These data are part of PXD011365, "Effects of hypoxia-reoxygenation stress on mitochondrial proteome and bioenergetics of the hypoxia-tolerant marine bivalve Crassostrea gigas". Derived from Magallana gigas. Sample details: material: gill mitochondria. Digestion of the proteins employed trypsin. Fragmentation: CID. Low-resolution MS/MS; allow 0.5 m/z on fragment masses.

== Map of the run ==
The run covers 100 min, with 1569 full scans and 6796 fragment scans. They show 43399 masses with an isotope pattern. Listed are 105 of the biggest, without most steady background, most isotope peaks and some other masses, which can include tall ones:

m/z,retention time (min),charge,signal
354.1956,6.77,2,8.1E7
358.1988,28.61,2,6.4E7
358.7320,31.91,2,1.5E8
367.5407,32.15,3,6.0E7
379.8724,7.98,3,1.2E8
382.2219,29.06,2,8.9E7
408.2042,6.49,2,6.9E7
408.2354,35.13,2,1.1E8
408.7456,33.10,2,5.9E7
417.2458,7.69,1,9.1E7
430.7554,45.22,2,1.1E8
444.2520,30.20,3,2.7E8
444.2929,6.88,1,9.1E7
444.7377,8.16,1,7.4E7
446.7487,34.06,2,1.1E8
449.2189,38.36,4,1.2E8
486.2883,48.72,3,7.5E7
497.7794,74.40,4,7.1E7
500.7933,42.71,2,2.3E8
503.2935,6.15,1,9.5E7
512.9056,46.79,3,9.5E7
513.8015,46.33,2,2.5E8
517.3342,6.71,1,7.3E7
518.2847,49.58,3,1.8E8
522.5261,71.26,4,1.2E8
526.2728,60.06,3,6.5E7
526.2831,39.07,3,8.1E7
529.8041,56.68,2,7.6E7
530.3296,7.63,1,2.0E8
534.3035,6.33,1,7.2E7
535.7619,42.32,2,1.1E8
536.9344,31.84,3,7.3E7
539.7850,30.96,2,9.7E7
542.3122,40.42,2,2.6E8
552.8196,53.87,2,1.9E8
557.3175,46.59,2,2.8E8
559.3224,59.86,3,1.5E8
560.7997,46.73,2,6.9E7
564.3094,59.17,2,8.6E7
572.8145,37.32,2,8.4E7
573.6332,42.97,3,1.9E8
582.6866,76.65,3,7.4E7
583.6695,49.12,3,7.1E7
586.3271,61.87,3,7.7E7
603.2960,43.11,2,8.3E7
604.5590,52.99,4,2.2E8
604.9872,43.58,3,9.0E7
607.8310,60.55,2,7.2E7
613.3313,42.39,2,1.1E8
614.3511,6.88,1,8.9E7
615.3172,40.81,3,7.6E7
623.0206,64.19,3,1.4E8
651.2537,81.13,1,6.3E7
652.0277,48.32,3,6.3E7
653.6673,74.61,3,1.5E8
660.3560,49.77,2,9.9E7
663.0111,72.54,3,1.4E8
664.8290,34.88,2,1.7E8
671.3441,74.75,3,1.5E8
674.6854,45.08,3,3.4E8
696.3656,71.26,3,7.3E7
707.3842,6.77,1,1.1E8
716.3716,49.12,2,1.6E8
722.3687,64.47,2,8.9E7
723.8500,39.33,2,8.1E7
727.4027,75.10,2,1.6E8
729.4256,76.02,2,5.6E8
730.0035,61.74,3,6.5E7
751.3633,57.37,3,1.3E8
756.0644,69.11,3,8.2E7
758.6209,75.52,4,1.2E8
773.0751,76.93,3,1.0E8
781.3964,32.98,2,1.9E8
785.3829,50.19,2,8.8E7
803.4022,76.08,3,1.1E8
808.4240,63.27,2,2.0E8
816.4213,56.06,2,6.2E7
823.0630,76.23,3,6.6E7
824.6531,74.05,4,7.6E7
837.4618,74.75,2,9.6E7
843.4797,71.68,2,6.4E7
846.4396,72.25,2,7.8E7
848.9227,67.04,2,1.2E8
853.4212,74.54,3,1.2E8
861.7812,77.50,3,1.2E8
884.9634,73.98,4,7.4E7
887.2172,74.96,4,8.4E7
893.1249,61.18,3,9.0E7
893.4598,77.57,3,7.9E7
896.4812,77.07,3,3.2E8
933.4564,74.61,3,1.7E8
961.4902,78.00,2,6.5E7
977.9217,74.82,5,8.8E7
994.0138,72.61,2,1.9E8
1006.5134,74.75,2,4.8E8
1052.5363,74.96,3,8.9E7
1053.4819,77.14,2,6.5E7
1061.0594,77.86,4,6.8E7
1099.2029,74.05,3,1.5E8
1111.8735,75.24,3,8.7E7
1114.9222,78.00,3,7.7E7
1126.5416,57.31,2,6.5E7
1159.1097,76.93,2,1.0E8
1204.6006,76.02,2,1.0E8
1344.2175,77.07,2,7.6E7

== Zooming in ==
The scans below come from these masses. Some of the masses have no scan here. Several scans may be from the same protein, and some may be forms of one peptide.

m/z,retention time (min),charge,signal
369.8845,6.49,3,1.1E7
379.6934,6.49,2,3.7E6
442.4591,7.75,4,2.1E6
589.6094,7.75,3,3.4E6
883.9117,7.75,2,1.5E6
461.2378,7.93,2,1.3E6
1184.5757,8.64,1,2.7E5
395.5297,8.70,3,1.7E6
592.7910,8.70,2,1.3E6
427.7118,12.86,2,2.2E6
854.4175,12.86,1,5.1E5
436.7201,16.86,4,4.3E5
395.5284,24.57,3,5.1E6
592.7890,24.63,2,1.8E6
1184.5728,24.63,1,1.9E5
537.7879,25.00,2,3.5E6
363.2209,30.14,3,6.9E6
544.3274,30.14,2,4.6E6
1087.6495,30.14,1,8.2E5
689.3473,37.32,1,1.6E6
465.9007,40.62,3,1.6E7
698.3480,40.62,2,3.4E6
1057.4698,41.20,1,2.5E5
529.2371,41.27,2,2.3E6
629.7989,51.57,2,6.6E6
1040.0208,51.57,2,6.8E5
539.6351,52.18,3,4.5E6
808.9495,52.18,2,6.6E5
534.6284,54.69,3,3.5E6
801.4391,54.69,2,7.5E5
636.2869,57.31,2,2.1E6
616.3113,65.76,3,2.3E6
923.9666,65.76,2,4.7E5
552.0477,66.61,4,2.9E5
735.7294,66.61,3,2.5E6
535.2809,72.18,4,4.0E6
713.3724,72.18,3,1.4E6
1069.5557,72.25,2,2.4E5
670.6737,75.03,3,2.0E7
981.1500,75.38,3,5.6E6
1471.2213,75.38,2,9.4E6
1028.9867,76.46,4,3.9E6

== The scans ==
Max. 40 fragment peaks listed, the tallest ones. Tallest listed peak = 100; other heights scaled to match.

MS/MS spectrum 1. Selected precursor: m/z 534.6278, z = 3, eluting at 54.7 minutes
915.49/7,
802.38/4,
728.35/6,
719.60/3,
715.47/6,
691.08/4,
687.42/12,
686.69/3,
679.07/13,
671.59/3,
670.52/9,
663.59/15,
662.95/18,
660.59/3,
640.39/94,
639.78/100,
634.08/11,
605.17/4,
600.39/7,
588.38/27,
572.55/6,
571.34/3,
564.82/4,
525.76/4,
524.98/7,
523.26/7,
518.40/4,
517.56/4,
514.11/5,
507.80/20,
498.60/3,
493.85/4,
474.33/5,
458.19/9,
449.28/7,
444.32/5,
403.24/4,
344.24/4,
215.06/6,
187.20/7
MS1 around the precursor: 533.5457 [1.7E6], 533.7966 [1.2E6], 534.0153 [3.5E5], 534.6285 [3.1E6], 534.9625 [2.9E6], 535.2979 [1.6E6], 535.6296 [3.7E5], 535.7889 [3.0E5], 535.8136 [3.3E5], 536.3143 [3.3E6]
Interpretation: NMDKLISLVNAQQK, firm, 99%
Protein: Alpha-mannosidase (A0A8W8ILW0, Magallana gigas)
Assignments: 403.24 [y3+], 474.33 [y4+], 588.38 [y5+], 687.42 [y6+], 444.32 [y8++], 679.07 [y12++], 715.47 [b6+], 802.38 [b7+], 915.49 [b8+], 458.19 [b8++], 507.80 [b9++], 564.82 [b10++], 600.39 [b11++], 728.35 [b13++], 571.34 [y5-NH3+]

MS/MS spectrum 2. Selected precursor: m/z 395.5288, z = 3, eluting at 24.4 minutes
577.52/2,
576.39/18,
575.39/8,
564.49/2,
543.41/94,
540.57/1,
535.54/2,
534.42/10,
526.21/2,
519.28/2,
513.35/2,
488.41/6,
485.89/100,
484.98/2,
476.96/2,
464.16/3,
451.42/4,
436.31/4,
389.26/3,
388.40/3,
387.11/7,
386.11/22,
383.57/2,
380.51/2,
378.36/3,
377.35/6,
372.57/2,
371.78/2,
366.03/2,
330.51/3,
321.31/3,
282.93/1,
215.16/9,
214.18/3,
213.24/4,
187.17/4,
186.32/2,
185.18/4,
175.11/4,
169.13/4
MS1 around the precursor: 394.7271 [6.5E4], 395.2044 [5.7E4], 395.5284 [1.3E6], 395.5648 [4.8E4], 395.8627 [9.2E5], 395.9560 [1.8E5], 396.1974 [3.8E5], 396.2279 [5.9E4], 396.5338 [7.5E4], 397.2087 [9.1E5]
Interpretation: VDYQDKFNR, firm, 99%
Protein: Alpha-mannosidase (A0A8W8ILW0, Magallana gigas)
Assignments: 175.11 [y1+], 436.31 [y3+], 485.89 [y7++], 543.41 [y8++], 215.16 [b2+], 534.42 [y8-H2O++], 187.17 [a2+]

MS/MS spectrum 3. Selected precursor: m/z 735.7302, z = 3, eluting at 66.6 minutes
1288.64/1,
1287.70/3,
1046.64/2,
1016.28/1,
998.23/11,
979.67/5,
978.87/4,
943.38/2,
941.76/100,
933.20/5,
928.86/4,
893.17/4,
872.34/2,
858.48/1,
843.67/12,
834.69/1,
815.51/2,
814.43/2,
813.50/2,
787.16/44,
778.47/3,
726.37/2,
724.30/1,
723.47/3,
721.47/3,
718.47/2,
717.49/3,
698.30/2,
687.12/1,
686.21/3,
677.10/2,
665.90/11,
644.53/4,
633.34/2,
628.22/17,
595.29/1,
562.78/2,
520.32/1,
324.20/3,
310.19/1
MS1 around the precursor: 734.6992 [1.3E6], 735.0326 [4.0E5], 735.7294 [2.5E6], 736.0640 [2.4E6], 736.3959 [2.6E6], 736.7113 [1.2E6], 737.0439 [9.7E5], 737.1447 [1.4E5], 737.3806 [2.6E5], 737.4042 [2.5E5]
Interpretation: IPIPVLPGMPMSNHGNYIVR, firm, 99%
Protein: Electron transfer flavoprotein-ubiquinone oxidoreductase (A0A8W8LAQ8, Magallana gigas)
Assignments: 721.47 [y6+], 1287.70 [y11+], 644.53 [y11++], 787.16 [y14++], 843.67 [y15++], 562.78 [y15+++], 893.17 [y16++], 941.76 [y17++], 628.22 [y17+++], 998.23 [y18++], 324.20 [b3+], 1288.64 [y11+ M+1]

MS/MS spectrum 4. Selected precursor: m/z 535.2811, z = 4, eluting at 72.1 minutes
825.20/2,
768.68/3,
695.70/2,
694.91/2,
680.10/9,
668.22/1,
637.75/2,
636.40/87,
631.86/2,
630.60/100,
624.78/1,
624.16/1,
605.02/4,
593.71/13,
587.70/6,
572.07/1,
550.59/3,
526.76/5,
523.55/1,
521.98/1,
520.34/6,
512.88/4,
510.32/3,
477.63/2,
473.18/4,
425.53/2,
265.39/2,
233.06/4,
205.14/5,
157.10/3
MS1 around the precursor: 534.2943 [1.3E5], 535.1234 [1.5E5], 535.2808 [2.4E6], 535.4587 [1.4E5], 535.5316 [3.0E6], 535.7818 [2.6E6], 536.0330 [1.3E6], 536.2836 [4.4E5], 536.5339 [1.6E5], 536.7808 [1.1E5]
Interpretation: TMQEIFDMEKNIELLRK, firm, 99%
Protein: Tektin (A0A8W8N7D1, Magallana gigas)
Assignments: 425.53 [y10+++], 694.91 [y11++], 768.68 [y12++], 512.88 [y12+++], 825.20 [y13++], 550.59 [y13+++], 593.71 [y14+++], 636.40 [y15+++], 680.10 [y16+++], 233.06 [b2+], 473.18 [b4-NH3+], 205.14 [a2+]

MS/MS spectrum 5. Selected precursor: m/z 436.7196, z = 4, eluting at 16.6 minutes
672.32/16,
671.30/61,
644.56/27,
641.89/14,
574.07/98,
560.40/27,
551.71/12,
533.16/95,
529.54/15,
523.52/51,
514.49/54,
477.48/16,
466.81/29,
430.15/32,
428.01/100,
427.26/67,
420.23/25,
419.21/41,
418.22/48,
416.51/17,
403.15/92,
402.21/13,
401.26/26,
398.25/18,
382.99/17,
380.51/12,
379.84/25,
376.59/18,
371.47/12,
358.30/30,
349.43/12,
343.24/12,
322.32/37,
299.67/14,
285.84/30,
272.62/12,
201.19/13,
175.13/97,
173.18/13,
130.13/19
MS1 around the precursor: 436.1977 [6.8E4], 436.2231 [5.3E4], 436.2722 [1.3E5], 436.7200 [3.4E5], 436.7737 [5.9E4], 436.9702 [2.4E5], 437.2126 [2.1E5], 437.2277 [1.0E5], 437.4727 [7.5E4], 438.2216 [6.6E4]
Interpretation: GKEPWTLHHGGPDNAK, good, 90%
Protein: Electron transfer flavoprotein-ubiquinone oxidoreductase (A0A8W8LAQ8, Magallana gigas)
Assignments: 272.62 [y5++], 398.25 [y8++], 523.52 [y10++], 349.43 [y10+++], 574.07 [y11++], 382.99 [y11+++], 477.48 [y13+++], 299.67 [b5++], 130.13 [y1-NH3+], 201.19 [y2-NH3+]

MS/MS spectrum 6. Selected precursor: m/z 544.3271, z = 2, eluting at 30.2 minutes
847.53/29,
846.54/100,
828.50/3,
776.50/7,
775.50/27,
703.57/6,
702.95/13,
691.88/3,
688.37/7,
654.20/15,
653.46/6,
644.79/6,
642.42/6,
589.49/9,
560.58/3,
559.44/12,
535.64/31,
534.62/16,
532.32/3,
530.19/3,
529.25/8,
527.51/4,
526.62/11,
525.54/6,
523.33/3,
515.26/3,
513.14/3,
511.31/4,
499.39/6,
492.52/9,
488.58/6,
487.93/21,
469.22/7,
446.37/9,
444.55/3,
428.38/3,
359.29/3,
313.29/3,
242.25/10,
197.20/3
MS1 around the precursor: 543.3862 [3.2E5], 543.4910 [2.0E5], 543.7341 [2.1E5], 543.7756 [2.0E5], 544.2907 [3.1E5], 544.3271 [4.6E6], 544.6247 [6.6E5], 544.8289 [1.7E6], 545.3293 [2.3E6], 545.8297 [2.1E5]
Interpretation: LKASELSLAR, firm, 99%
Protein: Tektin (A0A8W8N7D1, Magallana gigas)
Assignments: 359.29 [y3+], 446.37 [y4+], 559.44 [y5+], 688.37 [y6+], 775.50 [y7+], 846.54 [y8+], 487.93 [y9++], 242.25 [b2+], 313.29 [b3+], 529.25 [b5+], 642.42 [b6+], 428.38 [y4-H2O+], 828.50 [y8-H2O+], 511.31 [b5-H2O+], 535.64 [p-H2O++], 530.19 [b5+ M+1], 560.58 [y5+ M+1], 776.50 [y7+ M+1], 847.53 [y8+ M+1]

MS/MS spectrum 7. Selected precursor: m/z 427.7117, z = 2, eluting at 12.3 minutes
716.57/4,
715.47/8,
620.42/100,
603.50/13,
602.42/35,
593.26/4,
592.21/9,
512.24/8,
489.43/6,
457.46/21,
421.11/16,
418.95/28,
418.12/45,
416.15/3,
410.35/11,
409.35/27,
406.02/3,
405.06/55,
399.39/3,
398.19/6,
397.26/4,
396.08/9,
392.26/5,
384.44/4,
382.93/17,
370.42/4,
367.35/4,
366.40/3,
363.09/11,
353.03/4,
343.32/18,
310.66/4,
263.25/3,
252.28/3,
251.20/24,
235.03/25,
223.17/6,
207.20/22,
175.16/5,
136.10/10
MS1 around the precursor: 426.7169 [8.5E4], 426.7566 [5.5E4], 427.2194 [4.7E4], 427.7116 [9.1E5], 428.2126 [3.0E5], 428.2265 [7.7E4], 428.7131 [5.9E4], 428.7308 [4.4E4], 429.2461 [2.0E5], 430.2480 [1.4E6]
Interpretation: AYYNPAR, firm, 99%
Protein: Tektin (A0A8W8N7D1, Magallana gigas)
Assignments: 175.16 [y1+], 343.32 [y3+], 457.46 [y4+], 620.42 [y5+], 392.26 [y6++], 235.03 [b2+], 398.19 [b3+], 512.24 [b4+], 592.21 [b5-NH3+], 207.20 [a2+], 370.42 [a3+], 136.10 [imm. Y], 593.26 [b5-NH3+ M+1]

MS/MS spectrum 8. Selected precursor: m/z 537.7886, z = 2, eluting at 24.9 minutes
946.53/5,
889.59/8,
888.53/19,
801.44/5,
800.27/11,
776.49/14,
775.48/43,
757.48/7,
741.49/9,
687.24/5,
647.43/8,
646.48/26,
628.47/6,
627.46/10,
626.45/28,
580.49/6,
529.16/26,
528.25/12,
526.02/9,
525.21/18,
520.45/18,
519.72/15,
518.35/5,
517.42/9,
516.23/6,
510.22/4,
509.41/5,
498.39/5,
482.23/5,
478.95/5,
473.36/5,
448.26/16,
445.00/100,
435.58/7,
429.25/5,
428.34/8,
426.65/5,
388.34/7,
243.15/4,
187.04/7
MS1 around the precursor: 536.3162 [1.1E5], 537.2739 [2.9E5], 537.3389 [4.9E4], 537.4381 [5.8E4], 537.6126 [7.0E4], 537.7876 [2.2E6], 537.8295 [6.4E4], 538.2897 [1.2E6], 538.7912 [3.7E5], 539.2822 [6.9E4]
Interpretation: ADELEELKK, firm, 98%
Protein: Mitochondria-eating protein C-terminal domain-containing protein (A0A8W8LCD9, Magallana gigas)
Assignments: 388.34 [y3+], 517.42 [y4+], 646.48 [y5+], 888.53 [y7+], 445.00 [y7++], 187.04 [b2+], 687.24 [b6+], 800.27 [b7+], 741.49 [y6-H2O+], 529.16 [p-H2O++], 647.43 [y5+ M+1], 801.44 [b7+ M+1], 889.59 [y7+ M+1]

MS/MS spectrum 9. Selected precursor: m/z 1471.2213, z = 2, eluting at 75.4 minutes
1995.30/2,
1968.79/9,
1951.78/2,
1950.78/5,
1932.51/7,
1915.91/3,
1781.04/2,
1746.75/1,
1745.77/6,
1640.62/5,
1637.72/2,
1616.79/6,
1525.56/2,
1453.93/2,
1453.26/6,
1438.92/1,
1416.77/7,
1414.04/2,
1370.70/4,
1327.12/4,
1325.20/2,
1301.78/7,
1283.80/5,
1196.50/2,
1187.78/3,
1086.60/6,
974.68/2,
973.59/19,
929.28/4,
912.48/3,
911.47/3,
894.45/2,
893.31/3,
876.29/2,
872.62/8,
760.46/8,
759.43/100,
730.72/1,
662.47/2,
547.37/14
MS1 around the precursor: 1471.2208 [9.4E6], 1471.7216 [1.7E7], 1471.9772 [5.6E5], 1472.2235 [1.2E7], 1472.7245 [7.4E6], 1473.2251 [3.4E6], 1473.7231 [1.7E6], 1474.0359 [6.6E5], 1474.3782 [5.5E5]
Interpretation: NSSSGIGYYPGIESIDNTITIPDSWVR, firm, 99%
Protein: Tektin (A0A8W8N7D1, Magallana gigas)
Assignments: 547.37 [y4+], 662.47 [y5+], 759.43 [y6+], 872.62 [y7+], 973.59 [y8+], 1086.60 [y9+], 1187.78 [y10+], 1301.78 [y11+], 1416.77 [y12+], 1616.79 [y14+], 1745.77 [y15+], 1915.91 [y17+], 1327.12 [y24++], 1370.70 [y25++], 929.28 [b9+], 1196.50 [b12+], 1525.56 [b15+], 1640.62 [b16+], 1968.79 [b19+], 911.47 [b9-H2O+], 1950.78 [b19-H2O+], 760.46 [y6+ M+1], 974.68 [y8+ M+1], 1746.75 [y15+ M+1]

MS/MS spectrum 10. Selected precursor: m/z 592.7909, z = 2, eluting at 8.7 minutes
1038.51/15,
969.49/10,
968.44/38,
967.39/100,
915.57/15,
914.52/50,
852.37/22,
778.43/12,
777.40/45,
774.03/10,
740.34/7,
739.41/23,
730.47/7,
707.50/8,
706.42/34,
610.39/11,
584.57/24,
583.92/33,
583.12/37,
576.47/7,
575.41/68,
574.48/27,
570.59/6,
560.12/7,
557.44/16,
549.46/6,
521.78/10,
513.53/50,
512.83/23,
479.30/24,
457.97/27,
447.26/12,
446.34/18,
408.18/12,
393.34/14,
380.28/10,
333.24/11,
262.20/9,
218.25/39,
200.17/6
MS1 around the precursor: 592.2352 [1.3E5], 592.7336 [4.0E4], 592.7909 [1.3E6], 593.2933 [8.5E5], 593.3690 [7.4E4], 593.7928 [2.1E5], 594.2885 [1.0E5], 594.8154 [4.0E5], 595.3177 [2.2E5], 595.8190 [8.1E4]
Interpretation: AAQHAMEIDAK, firm, 99%
Protein: Tektin (A0A8W8N7D1, Magallana gigas)
Assignments: 218.25 [y2+], 333.24 [y3+], 446.34 [y4+], 575.41 [y5+], 706.42 [y6+], 777.40 [y7+], 914.52 [y8+], 457.97 [y8++], 521.78 [y9++], 408.18 [b4+], 479.30 [b5+], 610.39 [b6+], 739.41 [b7+], 852.37 [b8+], 967.39 [b9+], 1038.51 [b10+], 200.17 [y2-H2O+], 512.83 [y9-H2O++], 380.28 [a4+], 557.44 [y10++ or y5-H2O+], 576.47 [y5+ M+1], 707.50 [y6+ M+1], 740.34 [b7+ M+1], 778.43 [y7+ M+1], 915.57 [y8+ M+1], 968.44 [b9+ M+1]

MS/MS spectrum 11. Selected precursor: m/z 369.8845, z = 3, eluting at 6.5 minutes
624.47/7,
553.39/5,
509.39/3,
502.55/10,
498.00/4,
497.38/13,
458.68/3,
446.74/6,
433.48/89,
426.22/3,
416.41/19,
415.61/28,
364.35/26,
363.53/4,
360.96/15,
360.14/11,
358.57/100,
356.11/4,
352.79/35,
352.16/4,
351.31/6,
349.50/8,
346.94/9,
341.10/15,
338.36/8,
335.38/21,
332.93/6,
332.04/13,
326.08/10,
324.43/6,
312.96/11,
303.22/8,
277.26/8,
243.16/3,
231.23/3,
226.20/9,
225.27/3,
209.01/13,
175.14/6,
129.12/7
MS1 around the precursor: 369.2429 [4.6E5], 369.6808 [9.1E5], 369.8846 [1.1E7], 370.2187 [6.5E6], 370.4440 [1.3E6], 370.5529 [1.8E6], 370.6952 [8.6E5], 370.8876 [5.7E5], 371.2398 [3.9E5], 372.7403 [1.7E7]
Interpretation: NKLQAHLQR, firm, 99%
Protein: Tektin (A0A8W8N7D1, Magallana gigas)
Assignments: 175.14 [y1+], 303.22 [y2+], 553.39 [y4+], 277.26 [y4++], 624.47 [y5+], 312.96 [y5++], 433.48 [y7++], 497.38 [y8++], 332.04 [y8+++], 243.16 [b2+], 346.94 [b6++], 225.27 [b2-H2O+], 226.20 [b2-NH3+], 209.01 [y5+++ or y3++]

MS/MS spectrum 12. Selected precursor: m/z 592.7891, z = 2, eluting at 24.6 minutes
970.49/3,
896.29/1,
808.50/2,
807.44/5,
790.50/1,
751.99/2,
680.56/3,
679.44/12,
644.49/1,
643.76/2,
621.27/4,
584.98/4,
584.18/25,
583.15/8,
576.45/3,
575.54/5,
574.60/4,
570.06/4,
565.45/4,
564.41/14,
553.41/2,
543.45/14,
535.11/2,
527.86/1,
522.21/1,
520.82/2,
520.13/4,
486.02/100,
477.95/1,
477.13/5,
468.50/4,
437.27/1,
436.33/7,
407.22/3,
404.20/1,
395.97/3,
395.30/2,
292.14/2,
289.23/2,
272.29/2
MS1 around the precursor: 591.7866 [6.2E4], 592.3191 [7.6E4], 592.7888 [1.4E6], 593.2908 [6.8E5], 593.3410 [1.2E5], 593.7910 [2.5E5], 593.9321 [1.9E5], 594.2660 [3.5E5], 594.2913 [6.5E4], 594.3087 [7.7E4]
Same neutral mass as scan 2, at another charge and at about the same time. Recurring here: that scan's y3+, y7++ and y8++.
Interpretation: VDYQDKFNR, firm, 99%
Protein: Alpha-mannosidase (A0A8W8ILW0, Magallana gigas)
Assignments: 289.23 [y2+], 436.33 [y3+], 564.41 [y4+], 679.44 [y5+], 807.44 [y6+], 970.49 [y7+], 486.02 [y7++], 543.45 [y8++], 621.27 [b5+], 584.18 [p-H2O++], 437.27 [y3+ M+1], 565.45 [y4+ M+1], 680.56 [y5+ M+1], 808.50 [y6+ M+1]

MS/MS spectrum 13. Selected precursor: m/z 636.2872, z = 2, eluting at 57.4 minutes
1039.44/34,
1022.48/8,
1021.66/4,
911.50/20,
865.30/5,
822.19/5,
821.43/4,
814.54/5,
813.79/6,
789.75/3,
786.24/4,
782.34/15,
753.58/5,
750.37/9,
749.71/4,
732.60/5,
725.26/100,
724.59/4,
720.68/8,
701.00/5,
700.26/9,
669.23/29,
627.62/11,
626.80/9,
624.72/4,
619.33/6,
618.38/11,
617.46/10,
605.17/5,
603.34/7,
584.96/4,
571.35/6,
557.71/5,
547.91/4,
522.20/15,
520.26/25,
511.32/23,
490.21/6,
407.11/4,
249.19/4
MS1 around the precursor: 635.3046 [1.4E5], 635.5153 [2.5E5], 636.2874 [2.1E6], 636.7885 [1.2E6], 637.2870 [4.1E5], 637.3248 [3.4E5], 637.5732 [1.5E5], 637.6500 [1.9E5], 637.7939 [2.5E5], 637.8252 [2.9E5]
Interpretation: TMQEIFDMEK, firm, 99%
Protein: Tektin (A0A8W8N7D1, Magallana gigas)
Assignments: 407.11 [y3+], 522.20 [y4+], 669.23 [y5+], 782.34 [y6+], 911.50 [y7+], 1039.44 [y8+], 520.26 [y8++], 490.21 [b4+], 603.34 [b5+], 750.37 [b6+], 865.30 [b7+], 1022.48 [y8-NH3+], 511.32 [y8-H2O++]

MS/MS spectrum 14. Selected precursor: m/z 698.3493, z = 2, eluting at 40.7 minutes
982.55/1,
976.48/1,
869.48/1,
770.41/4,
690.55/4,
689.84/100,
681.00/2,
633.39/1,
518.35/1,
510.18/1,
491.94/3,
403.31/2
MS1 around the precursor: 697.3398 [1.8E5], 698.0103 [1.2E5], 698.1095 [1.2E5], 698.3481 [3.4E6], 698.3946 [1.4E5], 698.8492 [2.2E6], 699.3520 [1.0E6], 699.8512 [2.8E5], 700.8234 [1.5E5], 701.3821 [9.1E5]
Interpretation: QGIDLVHDDVER, firm, 99%
Protein: Tektin (A0A8W8N7D1, Magallana gigas)
Assignments: 403.31 [y3+], 518.35 [y4+], 633.39 [y5+], 770.41 [y6+], 491.94 [y8++], 976.48 [b9-NH3+]

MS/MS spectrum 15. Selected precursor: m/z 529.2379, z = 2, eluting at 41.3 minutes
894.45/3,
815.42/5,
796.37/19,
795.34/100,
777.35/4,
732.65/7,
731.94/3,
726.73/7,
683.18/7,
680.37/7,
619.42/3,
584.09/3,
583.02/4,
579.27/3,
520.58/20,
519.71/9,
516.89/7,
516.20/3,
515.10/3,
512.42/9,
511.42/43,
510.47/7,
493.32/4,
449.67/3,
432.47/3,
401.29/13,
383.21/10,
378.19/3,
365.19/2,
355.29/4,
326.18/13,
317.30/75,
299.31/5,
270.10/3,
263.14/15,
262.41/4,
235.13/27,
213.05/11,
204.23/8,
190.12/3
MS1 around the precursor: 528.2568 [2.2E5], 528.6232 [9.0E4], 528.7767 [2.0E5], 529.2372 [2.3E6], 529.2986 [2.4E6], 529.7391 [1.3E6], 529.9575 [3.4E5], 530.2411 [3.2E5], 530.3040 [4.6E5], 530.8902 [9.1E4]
Interpretation: YVDTWMDK, firm, 99%
Protein: Beta-galactosidase (A0A8W8MEK8, Magallana gigas)
Assignments: 579.27 [y4+], 680.37 [y5+], 795.34 [y6+], 894.45 [y7+], 263.14 [b2+], 378.19 [b3+], 777.35 [y6-H2O+], 235.13 [a2+], 520.58 [p-H2O++]

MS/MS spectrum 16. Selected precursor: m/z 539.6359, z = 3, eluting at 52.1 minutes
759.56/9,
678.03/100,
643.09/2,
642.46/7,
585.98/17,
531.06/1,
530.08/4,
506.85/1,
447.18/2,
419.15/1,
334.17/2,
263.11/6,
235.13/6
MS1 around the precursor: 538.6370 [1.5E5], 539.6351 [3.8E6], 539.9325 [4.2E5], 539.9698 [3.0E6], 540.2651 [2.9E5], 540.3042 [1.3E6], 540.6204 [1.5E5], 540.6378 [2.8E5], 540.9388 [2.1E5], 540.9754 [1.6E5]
Interpretation: VYALPEDIVDVKQK, good, 90%
Protein: Plastin-3 (CGI_10020447, K1R2D6, Magallana gigas)
Assignments: 585.98 [y10++], 642.46 [y11++], 678.03 [y12++], 759.56 [y13++], 263.11 [b2+], 334.17 [b3+], 447.18 [b4+], 235.13 [a2+]

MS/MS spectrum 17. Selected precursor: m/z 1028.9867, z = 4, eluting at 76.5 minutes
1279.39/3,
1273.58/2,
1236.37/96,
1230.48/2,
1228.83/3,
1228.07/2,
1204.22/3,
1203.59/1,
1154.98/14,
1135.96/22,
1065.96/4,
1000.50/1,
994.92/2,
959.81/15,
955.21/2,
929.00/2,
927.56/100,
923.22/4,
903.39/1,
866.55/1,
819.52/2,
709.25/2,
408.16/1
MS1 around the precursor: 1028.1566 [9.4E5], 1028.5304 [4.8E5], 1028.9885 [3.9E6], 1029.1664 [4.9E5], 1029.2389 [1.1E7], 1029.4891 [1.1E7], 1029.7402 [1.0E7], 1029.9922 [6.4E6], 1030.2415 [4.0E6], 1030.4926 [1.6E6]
Interpretation: DYEPFGPLVNSEFYPGWLDHWGYPHSTVNLDVFSK, good, 90%
Protein: Beta-galactosidase (A0A8W8MEK8, Magallana gigas)
Assignments: 1228.07 [y21++], 1154.98 [y30+++], 1236.37 [y32+++], 1279.39 [y33+++], 408.16 [b3+], 709.25 [b6+], 959.81 [y24-H2O+++ or y24-NH3+++], 1135.96 [b29+++ or y29+++]

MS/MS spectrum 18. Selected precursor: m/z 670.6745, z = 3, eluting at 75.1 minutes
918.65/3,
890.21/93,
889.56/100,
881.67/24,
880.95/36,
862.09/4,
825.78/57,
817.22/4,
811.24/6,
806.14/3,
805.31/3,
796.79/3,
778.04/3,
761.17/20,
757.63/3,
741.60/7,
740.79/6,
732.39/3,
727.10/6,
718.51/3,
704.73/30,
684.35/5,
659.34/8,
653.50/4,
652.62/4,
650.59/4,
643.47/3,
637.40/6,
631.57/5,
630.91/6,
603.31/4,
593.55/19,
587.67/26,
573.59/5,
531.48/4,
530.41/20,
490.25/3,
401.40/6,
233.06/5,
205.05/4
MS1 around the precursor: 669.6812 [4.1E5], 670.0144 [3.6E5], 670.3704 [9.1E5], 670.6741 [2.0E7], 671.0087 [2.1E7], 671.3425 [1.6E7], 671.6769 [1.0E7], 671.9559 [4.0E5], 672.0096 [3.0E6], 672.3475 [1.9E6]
Relative to scan 4, the neutral mass is about 128.09 Da lighter. Recurring here: scan 4's b2+. Shifted by that mass, divided by the ion's charge: that scan's y11++ to 630.91 (y10++ here), y12++ to 704.73 (y11++ here), y13++ to 761.17 (y12++ here), y15+++ to 593.55 (y14+++ here).
Interpretation: TMQEIFDMEKNIELLR, firm, 99%
Protein: Tektin (A0A8W8N7D1, Magallana gigas)
Assignments: 401.40 [y3+], 530.41 [y4+], 643.47 [y5+], 757.63 [y6+], 573.59 [y9++], 630.91 [y10++], 704.73 [y11++], 761.17 [y12++], 825.78 [y13++], 889.56 [y14++], 593.55 [y14+++], 233.06 [b2+], 490.25 [b4+], 603.31 [b5+], 684.35 [b11++], 805.31 [b13++], 862.09 [b14++], 918.65 [b15++], 205.05 [a2+], 880.95 [y14-H2O++ or y14-NH3++], 531.48 [y4+ M+1]

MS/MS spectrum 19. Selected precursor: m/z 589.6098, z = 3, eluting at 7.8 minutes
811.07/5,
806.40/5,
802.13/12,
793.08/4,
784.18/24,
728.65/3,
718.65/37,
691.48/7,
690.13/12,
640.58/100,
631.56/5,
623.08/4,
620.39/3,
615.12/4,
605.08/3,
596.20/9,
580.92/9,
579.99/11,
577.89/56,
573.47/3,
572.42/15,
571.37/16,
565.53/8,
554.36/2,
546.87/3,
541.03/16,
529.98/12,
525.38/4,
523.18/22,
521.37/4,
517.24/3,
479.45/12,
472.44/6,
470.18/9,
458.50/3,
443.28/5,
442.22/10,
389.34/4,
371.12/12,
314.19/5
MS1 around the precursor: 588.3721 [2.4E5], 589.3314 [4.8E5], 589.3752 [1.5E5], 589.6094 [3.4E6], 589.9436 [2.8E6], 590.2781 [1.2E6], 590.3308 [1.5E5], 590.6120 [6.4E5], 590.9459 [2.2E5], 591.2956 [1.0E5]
Interpretation: EAMGVAQHHDAVSGTEK, firm, 99%
Protein: Alpha-mannosidase (A0A8W8ILW0, Magallana gigas)
Assignments: 521.37 [y5+], 620.39 [y6+], 691.48 [y7+], 605.08 [y11++], 640.58 [y12++], 690.13 [y13++], 718.65 [y14++], 479.45 [y14+++], 784.18 [y15++], 523.18 [y15+++], 389.34 [b4+], 314.19 [b3-H2O+], 371.12 [b4-H2O+], 470.18 [b5-H2O+], 529.98 [b10-H2O++], 565.53 [b11-H2O++], 802.13 [b16-H2O++]

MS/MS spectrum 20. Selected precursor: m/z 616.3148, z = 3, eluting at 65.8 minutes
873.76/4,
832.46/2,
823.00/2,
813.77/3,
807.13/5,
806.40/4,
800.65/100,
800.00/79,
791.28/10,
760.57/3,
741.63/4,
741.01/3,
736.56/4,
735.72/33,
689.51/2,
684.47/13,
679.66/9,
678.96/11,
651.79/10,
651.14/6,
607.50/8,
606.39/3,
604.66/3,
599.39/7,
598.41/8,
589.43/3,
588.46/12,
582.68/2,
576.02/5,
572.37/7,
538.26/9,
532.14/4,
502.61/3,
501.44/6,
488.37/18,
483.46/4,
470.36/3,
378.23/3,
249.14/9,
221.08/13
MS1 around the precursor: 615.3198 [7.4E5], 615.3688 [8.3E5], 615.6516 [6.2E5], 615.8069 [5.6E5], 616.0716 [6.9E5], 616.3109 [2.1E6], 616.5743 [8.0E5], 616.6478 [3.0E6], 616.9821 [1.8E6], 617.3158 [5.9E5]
Interpretation: TFEIDYLGNTFVKDGK, good, 90%
Protein: Beta-galactosidase (A0A8W8MEK8, Magallana gigas)
Assignments: 483.46 [y9++], 678.96 [y12++], 735.72 [y13++], 800.00 [y14++], 249.14 [b2+], 378.23 [b3+], 606.39 [b5+], 470.36 [b8++], 651.79 [b11++], 588.46 [b5-H2O+], 221.08 [a2+], 791.28 [y14-H2O++ or y14-NH3++], 589.43 [b5-H2O+ M+1]

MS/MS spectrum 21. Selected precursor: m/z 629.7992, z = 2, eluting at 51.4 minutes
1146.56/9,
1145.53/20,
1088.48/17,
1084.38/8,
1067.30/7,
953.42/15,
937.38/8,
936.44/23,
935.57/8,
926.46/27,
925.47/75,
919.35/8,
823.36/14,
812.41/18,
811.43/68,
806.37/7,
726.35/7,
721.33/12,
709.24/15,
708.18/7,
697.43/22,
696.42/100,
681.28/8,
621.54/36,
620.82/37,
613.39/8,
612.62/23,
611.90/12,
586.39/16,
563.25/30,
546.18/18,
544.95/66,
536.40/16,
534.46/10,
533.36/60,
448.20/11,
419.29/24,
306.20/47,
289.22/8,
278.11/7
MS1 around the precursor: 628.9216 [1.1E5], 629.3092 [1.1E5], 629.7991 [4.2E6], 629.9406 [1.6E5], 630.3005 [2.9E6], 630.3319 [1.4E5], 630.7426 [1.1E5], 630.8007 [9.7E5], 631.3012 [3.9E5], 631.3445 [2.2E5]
Interpretation: LGYNDYNIMR, firm, 99%
Protein: Tektin (A0A8W8N7D1, Magallana gigas)
Assignments: 419.29 [y3+], 533.36 [y4+], 696.42 [y5+], 811.43 [y6+], 925.47 [y7+], 1088.48 [y8+], 544.95 [y8++], 1145.53 [y9+], 448.20 [b4+], 563.25 [b5+], 726.35 [b6+], 953.42 [b8+], 1084.38 [b9+], 289.22 [y2-NH3+], 709.24 [b6-NH3+], 823.36 [b7-NH3+], 935.57 [b8-H2O+], 936.44 [b8-NH3+], 306.20 [y2+ or a3+], 620.82 [p-H2O++], 534.46 [y4+ M+1], 697.43 [y5+ M+1], 812.41 [y6+ M+1], 926.46 [y7+ M+1], 937.38 [b8-NH3+ M+1], 1146.56 [y9+ M+1]

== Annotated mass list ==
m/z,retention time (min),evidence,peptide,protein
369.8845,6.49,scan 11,NKLQAHLQR,Tektin (A0A8W8N7D1)
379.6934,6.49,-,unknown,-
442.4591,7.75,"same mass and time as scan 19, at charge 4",EAMGVAQHHDAVSGTEK,Alpha-mannosidase (A0A8W8ILW0)
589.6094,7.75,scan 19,EAMGVAQHHDAVSGTEK,Alpha-mannosidase (A0A8W8ILW0)
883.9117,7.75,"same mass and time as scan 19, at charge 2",EAMGVAQHHDAVSGTEK,Alpha-mannosidase (A0A8W8ILW0)
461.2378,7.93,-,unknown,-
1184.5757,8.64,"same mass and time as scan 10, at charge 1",AAQHAMEIDAK,Tektin (A0A8W8N7D1)
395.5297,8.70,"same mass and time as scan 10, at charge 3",AAQHAMEIDAK,Tektin (A0A8W8N7D1)
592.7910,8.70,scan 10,AAQHAMEIDAK,Tektin (A0A8W8N7D1)
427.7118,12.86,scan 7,AYYNPAR,Tektin (A0A8W8N7D1)
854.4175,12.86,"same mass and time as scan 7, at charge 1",AYYNPAR,Tektin (A0A8W8N7D1)
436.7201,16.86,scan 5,GKEPWTLHHGGPDNAK,Electron transfer flavoprotein-ubiquinone oxidoreductase (A0A8W8LAQ8)
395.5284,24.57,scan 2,VDYQDKFNR,Alpha-mannosidase (A0A8W8ILW0)
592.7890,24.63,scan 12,VDYQDKFNR,Alpha-mannosidase (A0A8W8ILW0)
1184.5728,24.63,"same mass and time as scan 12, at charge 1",VDYQDKFNR,Alpha-mannosidase (A0A8W8ILW0)
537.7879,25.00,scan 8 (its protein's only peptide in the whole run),ADELEELKK,Mitochondria-eating protein C-terminal domain-containing protein (A0A8W8LCD9) (rests on one peptide)
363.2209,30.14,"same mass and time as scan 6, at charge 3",LKASELSLAR,Tektin (A0A8W8N7D1)
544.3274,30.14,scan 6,LKASELSLAR,Tektin (A0A8W8N7D1)
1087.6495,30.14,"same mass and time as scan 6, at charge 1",LKASELSLAR,Tektin (A0A8W8N7D1)
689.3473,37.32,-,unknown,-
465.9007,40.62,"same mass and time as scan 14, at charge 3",QGIDLVHDDVER,Tektin (A0A8W8N7D1)
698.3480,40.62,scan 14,QGIDLVHDDVER,Tektin (A0A8W8N7D1)
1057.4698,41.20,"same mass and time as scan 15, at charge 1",YVDTWMDK,Beta-galactosidase (A0A8W8MEK8)
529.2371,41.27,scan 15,YVDTWMDK,Beta-galactosidase (A0A8W8MEK8)
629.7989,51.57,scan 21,LGYNDYNIMR,Tektin (A0A8W8N7D1)
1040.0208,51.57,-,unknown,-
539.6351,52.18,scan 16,VYALPEDIVDVKQK,Plastin-3 (K1R2D6)
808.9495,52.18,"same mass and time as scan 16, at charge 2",VYALPEDIVDVKQK,Plastin-3 (K1R2D6)
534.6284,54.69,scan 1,NMDKLISLVNAQQK,Alpha-mannosidase (A0A8W8ILW0)
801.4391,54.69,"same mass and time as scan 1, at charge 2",NMDKLISLVNAQQK,Alpha-mannosidase (A0A8W8ILW0)
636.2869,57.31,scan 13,TMQEIFDMEK,Tektin (A0A8W8N7D1)
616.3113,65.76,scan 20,TFEIDYLGNTFVKDGK,Beta-galactosidase (A0A8W8MEK8)
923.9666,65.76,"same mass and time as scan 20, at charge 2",TFEIDYLGNTFVKDGK,Beta-galactosidase (A0A8W8MEK8)
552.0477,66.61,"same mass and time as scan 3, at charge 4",IPIPVLPGMPMSNHGNYIVR,Electron transfer flavoprotein-ubiquinone oxidoreductase (A0A8W8LAQ8)
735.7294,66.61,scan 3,IPIPVLPGMPMSNHGNYIVR,Electron transfer flavoprotein-ubiquinone oxidoreductase (A0A8W8LAQ8)
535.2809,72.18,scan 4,TMQEIFDMEKNIELLRK,Tektin (A0A8W8N7D1)
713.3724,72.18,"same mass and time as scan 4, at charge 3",TMQEIFDMEKNIELLRK,Tektin (A0A8W8N7D1)
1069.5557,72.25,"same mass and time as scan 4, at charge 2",TMQEIFDMEKNIELLRK,Tektin (A0A8W8N7D1)
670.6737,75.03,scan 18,TMQEIFDMEKNIELLR,Tektin (A0A8W8N7D1)
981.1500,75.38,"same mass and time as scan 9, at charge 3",NSSSGIGYYPGIESIDNTITIPDSWVR,Tektin (A0A8W8N7D1)
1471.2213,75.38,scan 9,NSSSGIGYYPGIESIDNTITIPDSWVR,Tektin (A0A8W8N7D1)
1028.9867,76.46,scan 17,DYEPFGPLVNSEFYPGWLDHWGYPHSTVNLDVFSK,Beta-galactosidase (A0A8W8MEK8)

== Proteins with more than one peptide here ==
- Scans 1, 2, 12 and 19: 3 peptides of Alpha-mannosidase (A0A8W8ILW0, Magallana gigas). These scans cover residues 204-212, 314-327 and 419-435 of its 1011 residues.
- Scans 3 and 5: 2 peptides of Electron transfer flavoprotein-ubiquinone oxidoreductase (A0A8W8LAQ8, Magallana gigas). These scans cover residues 151-170 and 476-491 of its 613 residues.
- Scans 4, 6, 7, 9, 10, 11, 13, 14, 18 and 21: 10 peptides of Tektin (A0A8W8N7D1, Magallana gigas). These scans cover residues 4-13, 54-60, 225-236, 268-278, 295-321, 378-403 and 457-466 of its 514 residues.
- Scans 15, 17 and 20: 3 peptides of Beta-galactosidase (A0A8W8MEK8, Magallana gigas). These scans cover residues 30-45, 157-164 and 342-376 of its 760 residues.